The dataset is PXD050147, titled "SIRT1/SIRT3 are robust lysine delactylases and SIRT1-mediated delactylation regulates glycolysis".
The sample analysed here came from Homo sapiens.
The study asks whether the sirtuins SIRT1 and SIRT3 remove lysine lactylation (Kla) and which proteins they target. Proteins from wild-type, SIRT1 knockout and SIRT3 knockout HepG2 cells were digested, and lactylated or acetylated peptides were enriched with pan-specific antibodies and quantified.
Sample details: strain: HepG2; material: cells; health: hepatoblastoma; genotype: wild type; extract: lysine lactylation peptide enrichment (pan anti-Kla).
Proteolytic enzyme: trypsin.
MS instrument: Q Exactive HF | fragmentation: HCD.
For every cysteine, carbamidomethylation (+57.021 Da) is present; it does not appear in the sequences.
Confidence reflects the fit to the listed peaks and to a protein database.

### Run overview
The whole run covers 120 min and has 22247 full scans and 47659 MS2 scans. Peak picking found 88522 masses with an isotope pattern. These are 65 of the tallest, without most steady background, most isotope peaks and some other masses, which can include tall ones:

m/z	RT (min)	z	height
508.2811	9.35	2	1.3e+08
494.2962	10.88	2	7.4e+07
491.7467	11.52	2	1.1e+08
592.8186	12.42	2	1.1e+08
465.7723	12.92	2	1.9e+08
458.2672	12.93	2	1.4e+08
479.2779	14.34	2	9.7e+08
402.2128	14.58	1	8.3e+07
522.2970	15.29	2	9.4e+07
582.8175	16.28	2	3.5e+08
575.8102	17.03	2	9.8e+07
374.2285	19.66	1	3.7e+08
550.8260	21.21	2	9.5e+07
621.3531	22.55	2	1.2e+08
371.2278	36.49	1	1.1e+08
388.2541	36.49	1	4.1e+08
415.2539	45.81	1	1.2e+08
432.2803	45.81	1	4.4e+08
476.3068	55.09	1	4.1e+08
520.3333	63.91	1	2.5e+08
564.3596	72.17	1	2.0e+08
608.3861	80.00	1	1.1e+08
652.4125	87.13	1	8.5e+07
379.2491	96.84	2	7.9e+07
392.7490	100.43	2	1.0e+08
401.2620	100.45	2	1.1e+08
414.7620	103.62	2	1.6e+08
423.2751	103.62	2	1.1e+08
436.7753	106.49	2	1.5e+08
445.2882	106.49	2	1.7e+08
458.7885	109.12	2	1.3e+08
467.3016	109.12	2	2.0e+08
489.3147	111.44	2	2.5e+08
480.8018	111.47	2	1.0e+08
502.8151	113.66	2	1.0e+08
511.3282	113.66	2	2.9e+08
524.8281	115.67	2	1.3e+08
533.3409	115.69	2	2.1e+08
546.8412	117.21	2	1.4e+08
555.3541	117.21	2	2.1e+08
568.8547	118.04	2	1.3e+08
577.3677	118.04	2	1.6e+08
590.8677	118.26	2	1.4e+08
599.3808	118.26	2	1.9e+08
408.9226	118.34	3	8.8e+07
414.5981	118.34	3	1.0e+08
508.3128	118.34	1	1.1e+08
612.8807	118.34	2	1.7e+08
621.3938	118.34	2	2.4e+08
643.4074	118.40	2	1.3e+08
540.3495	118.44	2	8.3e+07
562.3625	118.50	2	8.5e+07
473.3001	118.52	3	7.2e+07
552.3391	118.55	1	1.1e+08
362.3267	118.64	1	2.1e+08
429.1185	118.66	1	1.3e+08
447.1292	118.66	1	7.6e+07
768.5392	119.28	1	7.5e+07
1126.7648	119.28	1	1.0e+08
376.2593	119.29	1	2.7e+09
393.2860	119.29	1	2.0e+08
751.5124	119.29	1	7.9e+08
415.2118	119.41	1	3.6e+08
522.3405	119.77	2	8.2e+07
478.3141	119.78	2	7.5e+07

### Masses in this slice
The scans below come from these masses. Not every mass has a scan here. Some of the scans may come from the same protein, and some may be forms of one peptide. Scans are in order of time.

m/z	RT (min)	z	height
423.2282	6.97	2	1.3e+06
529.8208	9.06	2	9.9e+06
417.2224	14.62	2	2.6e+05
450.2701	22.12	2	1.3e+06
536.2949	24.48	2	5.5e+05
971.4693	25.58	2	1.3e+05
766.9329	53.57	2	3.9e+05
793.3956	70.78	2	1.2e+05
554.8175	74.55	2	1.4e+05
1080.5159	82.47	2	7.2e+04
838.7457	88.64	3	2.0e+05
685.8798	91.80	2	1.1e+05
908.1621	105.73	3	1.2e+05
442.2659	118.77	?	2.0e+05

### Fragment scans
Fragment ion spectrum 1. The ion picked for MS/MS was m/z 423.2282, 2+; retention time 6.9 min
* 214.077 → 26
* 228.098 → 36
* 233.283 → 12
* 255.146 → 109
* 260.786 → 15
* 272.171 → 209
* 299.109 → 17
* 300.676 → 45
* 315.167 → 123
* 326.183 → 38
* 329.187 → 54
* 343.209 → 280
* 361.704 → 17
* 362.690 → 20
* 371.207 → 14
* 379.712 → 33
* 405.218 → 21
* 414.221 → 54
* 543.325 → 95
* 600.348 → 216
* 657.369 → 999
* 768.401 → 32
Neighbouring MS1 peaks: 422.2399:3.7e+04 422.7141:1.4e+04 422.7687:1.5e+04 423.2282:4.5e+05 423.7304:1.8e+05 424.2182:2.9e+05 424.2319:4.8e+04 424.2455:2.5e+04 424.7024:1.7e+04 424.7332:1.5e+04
What each peak is:
| m/z | ion |
|---|---|
| 272.171 | y(2)+ |
| 343.209 | y(3)+ |
| 543.325 | y(4)+ |
| 600.348 | y(5)+ |
| 300.676 | y(5)++ |
| 657.369 | y(6)+ |
| 329.187 | y(6)++ |
| 379.712 | y(7)++ |
| 255.146 | y(2)-NH3+ |
| 326.183 | y(3)-NH3+ |
| 228.098 | b(3)-H2O+ |
| 414.221 | parent-H2O++ |
| 315.167 | internal-GGK(lac) |
Candidates:
1. STGGK(lac)APR (highly likely, 90%)

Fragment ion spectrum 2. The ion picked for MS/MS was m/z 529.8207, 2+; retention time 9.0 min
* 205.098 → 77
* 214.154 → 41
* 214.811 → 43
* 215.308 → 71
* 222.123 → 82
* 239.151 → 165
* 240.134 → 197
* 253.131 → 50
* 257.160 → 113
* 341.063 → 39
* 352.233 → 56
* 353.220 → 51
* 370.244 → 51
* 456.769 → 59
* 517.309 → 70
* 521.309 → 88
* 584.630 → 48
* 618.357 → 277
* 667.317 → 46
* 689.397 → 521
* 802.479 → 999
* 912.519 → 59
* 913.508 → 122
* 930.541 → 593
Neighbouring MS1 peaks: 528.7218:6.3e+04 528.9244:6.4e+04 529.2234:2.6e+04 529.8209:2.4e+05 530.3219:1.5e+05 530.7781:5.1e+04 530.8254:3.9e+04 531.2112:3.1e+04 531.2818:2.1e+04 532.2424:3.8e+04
What each peak is:
| m/z | ion |
|---|---|
| 517.309 | y(4)+ |
| 618.357 | y(5)+ |
| 689.397 | y(6)+ |
| 802.479 | y(7)+ |
| 930.541 | y(8)+ |
| 257.160 | b(2)+ |
| 370.244 | b(3)+ |
| 912.519 | y(8)-H2O+ |
| 913.508 | y(8)-NH3+ |
| 456.769 | y(8)-H2O++ |
| 239.151 | b(2)-H2O+ |
| 240.134 | b(2)-NH3+ |
| 352.233 | b(3)-H2O+ |
| 353.220 | b(3)-NH3+ |
| 521.309 | parent-NH3++ |
Candidates:
1. KQLATK(lac)AAR (more likely than not, 70%)
2. something unlisted (less likely, 30%)

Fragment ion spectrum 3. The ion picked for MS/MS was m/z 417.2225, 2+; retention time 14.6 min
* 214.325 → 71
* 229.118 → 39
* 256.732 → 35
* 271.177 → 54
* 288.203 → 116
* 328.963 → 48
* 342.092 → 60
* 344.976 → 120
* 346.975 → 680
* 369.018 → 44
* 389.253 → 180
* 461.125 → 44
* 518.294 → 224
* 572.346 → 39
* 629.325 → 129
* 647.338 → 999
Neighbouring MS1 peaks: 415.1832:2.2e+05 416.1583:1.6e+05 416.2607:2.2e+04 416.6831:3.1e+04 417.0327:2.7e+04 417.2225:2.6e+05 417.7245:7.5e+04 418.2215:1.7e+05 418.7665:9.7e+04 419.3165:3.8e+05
What each peak is:
| m/z | ion |
|---|---|
| 288.203 | y(2)+ |
| 389.253 | y(3)+ |
| 518.294 | y(4)+ |
| 647.338 | y(5)+ |
| 271.177 | y(2)-NH3+ |
| 629.325 | y(5)-H2O+ |
| 229.118 | internal-VE |
Candidates:
1. SVEETLR (highly likely, 90%)

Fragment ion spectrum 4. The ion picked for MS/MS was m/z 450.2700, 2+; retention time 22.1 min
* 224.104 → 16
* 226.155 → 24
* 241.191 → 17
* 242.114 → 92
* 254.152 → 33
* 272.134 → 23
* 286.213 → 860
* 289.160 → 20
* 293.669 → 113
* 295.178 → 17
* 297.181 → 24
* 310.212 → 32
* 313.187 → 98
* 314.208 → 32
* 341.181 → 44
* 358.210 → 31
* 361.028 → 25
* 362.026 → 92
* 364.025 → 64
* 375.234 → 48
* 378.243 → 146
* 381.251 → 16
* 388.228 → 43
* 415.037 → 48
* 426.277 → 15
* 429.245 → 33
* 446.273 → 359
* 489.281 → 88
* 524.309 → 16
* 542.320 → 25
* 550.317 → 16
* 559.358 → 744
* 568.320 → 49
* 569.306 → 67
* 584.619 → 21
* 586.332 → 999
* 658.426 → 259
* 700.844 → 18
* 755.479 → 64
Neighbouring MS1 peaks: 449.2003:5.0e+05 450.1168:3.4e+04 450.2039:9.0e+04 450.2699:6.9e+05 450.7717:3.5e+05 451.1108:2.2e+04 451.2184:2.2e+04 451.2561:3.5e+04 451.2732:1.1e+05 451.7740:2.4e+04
What each peak is:
| m/z | ion |
|---|---|
| 375.234 | y(2)+ |
| 446.273 | y(3)+ |
| 559.358 | y(4)+ |
| 658.426 | y(5)+ |
| 755.479 | y(6)+ |
| 378.243 | y(6)++ |
| 242.114 | b(3)+ |
| 341.181 | b(4)+ |
| 358.210 | y(2)-NH3+ |
| 429.245 | y(3)-NH3+ |
| 224.104 | b(3)-H2O+ |
| 313.187 | a(4)+ |
| 254.152 | internal-GPV |
| 310.212 | internal-PVI |
| 381.251 | internal-PVIA |
Candidates:
1. SGPVIAK(lac)R (highly likely, 90%)

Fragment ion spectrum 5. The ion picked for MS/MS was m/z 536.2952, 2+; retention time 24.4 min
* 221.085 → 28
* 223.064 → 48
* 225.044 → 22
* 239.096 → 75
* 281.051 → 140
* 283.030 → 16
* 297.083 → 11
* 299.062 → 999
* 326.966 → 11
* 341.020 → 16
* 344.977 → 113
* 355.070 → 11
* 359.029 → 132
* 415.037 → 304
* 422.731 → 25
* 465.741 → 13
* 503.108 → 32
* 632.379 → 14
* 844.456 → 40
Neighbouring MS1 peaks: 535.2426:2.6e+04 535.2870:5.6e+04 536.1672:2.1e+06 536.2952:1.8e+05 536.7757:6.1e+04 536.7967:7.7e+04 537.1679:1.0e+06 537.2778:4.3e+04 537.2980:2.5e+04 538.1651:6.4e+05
What each peak is:
| m/z | ion |
|---|---|
| 632.379 | y(5)+ |
| 844.456 | y(7)+ |
| 422.731 | y(7)++ |
Candidates:
1. LNPDGK(lac)SIR (less likely, 35%)
2. something unlisted (more likely than not, 65%)

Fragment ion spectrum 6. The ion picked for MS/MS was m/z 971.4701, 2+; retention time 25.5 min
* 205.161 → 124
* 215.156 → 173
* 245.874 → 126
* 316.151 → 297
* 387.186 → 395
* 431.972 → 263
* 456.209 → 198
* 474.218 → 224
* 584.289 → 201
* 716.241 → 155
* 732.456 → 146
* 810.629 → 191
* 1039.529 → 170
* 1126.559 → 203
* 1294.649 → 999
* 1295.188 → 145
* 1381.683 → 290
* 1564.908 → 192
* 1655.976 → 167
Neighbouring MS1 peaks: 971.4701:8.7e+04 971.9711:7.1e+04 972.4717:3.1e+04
What each peak is:
| m/z | ion |
|---|---|
| 1039.529 | y(11)+ |
| 1126.559 | y(12)+ |
| 1294.649 | y(14)+ |
| 1381.683 | y(15)+ |
| 316.151 | b(2)+ |
| 387.186 | b(3)+ |
| 474.218 | b(4)+ |
| 456.209 | b(4)-H2O+ |
Candidates:
1. K(lac)DASSSPASTASSASSTSLK (about even, 40%)
2. something unlisted (about even, 60%)

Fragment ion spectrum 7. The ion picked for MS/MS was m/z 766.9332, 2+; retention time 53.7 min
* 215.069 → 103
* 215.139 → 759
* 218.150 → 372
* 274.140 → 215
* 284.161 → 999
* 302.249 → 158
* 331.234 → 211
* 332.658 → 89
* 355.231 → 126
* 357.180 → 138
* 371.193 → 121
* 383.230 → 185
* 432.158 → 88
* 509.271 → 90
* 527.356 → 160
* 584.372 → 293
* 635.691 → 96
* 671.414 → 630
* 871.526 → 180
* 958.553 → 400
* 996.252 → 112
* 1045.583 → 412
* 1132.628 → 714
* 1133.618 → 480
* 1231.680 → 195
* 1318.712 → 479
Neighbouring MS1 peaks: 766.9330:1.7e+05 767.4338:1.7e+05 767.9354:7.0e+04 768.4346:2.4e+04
What each peak is:
| m/z | ion |
|---|---|
| 218.150 | y(2)+ |
| 331.234 | y(3)+ |
| 527.356 | y(5)+ |
| 584.372 | y(6)+ |
| 671.414 | y(7)+ |
| 871.526 | y(8)+ |
| 958.553 | y(9)+ |
| 1045.583 | y(10)+ |
| 1132.628 | y(11)+ |
| 1231.680 | y(12)+ |
| 1318.712 | y(13)+ |
| 215.139 | b(2)+ |
| 284.161 | b(3)-H2O+ |
| 383.230 | b(4)-H2O+ |
| 274.140 | internal-SVS |
Candidates:
1. TISVSSSK(lac)SGPVIAK (highly likely, 90%)

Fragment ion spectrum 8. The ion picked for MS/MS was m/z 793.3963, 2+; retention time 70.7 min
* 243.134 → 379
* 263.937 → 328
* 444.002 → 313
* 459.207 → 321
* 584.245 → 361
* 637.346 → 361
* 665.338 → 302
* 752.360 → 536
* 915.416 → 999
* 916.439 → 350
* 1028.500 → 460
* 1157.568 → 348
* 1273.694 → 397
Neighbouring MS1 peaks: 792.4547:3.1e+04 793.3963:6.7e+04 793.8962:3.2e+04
What each peak is:
| m/z | ion |
|---|---|
| 665.338 | y(5)+ |
| 752.360 | y(6)+ |
| 915.416 | y(7)+ |
| 1028.500 | y(8)+ |
| 1157.568 | y(9)+ |
| 243.134 | internal-LE |
| 459.207 | internal-SLEE |
Candidates:
1. VSLEEIYSGCTK(lac)K (less likely, 35%)
2. something unlisted (more likely than not, 65%)

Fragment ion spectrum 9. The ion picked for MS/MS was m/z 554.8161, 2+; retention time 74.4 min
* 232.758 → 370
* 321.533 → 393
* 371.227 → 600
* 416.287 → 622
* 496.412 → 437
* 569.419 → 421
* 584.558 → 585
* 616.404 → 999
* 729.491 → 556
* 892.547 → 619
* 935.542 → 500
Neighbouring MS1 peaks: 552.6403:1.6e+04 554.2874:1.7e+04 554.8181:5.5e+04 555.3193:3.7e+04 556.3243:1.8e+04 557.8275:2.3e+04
What each peak is:
| m/z | ion |
|---|---|
| 416.287 | y(4)+ |
| 616.404 | y(5)+ |
| 729.491 | y(6)+ |
| 892.547 | y(7)+ |
| 371.227 | internal-LK(lac)G |
Candidates:
1. DTYLK(lac)GLVK (highly likely, 90%)

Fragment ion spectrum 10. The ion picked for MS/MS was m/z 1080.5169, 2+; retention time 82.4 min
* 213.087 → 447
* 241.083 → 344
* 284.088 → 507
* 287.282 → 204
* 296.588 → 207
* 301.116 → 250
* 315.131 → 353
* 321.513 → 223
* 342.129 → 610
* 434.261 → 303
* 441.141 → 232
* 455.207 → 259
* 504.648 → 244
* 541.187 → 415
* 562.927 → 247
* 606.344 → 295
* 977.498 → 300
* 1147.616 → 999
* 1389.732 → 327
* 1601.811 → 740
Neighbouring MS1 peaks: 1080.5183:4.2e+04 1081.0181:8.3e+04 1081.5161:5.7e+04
What each peak is:
| m/z | ion |
|---|---|
| 434.261 | y(3)+ |
| 606.344 | y(5)+ |
| 977.498 | y(8)+ |
| 1147.616 | y(10)+ |
| 1389.732 | y(12)+ |
| 1601.811 | y(14)+ |
| 241.083 | b(2)-H2O+ |
| 541.187 | b(5)-H2O+ |
| 213.087 | internal-DP |
| 342.129 | internal-PDE |
Candidates:
1. EEGQDPDEIGIELEATSK(lac)K (about even, 40%)
2. something unlisted (about even, 60%)

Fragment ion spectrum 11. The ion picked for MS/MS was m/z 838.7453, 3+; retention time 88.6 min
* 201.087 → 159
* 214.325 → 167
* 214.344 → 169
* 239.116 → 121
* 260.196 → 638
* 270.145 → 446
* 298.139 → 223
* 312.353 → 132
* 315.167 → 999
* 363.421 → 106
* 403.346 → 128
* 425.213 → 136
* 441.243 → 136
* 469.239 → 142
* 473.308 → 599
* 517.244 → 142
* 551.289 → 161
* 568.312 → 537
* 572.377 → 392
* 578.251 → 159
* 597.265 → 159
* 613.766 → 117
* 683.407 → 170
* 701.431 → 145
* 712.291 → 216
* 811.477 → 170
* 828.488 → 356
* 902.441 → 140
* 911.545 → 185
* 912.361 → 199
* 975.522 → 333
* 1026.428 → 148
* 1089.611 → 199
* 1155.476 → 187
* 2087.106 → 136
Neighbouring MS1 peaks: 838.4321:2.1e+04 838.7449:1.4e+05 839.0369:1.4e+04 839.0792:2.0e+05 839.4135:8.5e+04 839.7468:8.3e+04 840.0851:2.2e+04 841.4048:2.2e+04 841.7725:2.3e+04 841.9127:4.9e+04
What each peak is:
| m/z | ion |
|---|---|
| 260.196 | y(2)+ |
| 473.308 | y(4)+ |
| 572.377 | y(5)+ |
| 828.488 | y(7)+ |
| 975.522 | y(8)+ |
| 315.167 | b(2)+ |
| 469.239 | b(4)+ |
| 568.312 | b(5)+ |
| 1155.476 | b(11)+ |
| 578.251 | b(11)++ |
| 613.766 | b(12)++ |
| 683.407 | y(6)-NH3+ |
| 811.477 | y(7)-NH3+ |
| 298.139 | b(2)-NH3+ |
| 551.289 | b(5)-NH3+ |
| 441.243 | a(4)+ |
| 201.087 | internal-EA |
| 425.213 | internal-PGVGN |
| 517.244 | internal-LM(ox)QQ |
Candidates:
1. K(lac)NPGVGNGDDEAAELM(ox)QQVNVLK (about even, 40%)
2. something unlisted (about even, 60%)

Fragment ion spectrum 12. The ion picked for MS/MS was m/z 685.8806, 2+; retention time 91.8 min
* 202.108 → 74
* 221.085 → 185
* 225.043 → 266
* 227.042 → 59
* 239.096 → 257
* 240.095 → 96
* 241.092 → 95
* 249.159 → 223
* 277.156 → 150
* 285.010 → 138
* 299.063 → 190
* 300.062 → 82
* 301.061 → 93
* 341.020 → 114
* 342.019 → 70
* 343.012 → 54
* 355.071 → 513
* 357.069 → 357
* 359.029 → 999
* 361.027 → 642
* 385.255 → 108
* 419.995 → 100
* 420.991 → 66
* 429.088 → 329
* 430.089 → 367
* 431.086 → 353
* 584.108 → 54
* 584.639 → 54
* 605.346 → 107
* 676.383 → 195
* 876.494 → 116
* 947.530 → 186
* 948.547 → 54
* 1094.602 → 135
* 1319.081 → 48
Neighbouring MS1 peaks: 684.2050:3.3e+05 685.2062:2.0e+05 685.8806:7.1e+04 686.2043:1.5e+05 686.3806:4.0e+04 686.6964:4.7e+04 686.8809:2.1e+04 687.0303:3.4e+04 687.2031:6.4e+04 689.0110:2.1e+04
What each peak is:
| m/z | ion |
|---|---|
| 385.255 | y(3)+ |
| 605.346 | y(5)+ |
| 676.383 | y(6)+ |
| 876.494 | y(7)+ |
| 947.530 | y(8)+ |
| 1094.602 | y(9)+ |
| 277.156 | b(2)+ |
| 249.159 | a(2)+ |
Candidates:
1. YLFAK(lac)AGYPLR (highly likely, 90%)

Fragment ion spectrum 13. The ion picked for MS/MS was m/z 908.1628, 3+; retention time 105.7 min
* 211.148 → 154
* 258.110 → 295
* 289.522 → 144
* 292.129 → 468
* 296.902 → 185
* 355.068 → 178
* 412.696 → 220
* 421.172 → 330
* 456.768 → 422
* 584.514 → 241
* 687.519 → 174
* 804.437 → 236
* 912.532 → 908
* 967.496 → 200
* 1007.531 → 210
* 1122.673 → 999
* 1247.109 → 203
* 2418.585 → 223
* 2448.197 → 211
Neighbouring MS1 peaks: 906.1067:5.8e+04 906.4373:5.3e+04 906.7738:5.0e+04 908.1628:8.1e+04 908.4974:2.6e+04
What each peak is:
| m/z | ion |
|---|---|
| 912.532 | y(8)+ |
| 456.768 | y(8)++ |
| 1122.673 | y(10)+ |
| 804.437 | b(6)+ |
| 967.496 | b(7)+ |
| 211.148 | internal-PI |
| 258.110 | internal-QE |
| 292.129 | internal-QY |
| 421.172 | internal-YQE |
Candidates:
1. K(lac)LAQQYYLVYQEPIPTAQLVQR picked at isotope +1 (about even, 40%)
2. something unlisted (about even, 60%)

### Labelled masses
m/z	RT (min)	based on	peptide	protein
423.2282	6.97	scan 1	STGGK(lac)APR	H3-3A (or a close relative)
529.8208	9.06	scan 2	KQLATK(lac)AAR (uncertain)	H3-3A (or a close relative), if the peptide is right
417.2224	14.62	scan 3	SVEETLR	PRDX3 (or a close relative)
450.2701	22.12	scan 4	SGPVIAK(lac)R	FNBP4
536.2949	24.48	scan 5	LNPDGK(lac)SIR (only a guess)	DNAJB1, if the peptide is right
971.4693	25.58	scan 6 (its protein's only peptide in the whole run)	K(lac)DASSSPASTASSASSTSLK (only a guess)	TLE1, if the peptide is right (rests on one peptide)
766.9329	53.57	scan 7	TISVSSSK(lac)SGPVIAK	FNBP4
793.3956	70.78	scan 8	VSLEEIYSGCTK(lac)K (only a guess)	DNAJB1, if the peptide is right
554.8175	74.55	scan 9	DTYLK(lac)GLVK	ESYT2
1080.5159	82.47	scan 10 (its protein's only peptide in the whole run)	EEGQDPDEIGIELEATSK(lac)K (only a guess)	SAFB2, if the peptide is right (rests on one peptide)
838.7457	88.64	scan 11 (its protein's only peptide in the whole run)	K(lac)NPGVGNGDDEAAELM(ox)QQVNVLK (only a guess)	MAPRE1, if the peptide is right (rests on one peptide)
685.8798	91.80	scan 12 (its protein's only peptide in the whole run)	YLFAK(lac)AGYPLR	ITPRID2 (rests on one peptide)
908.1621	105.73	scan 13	K(lac)LAQQYYLVYQEPIPTAQLVQR picked at isotope +1 (only a guess)	PSMA2, if the peptide is right
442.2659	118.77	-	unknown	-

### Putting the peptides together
- Scans 4 and 7: 2 peptides of Formin-binding protein 4 (FNBP4, Q8N3X1). These scans cover residues 283-298 of its 1017 residues.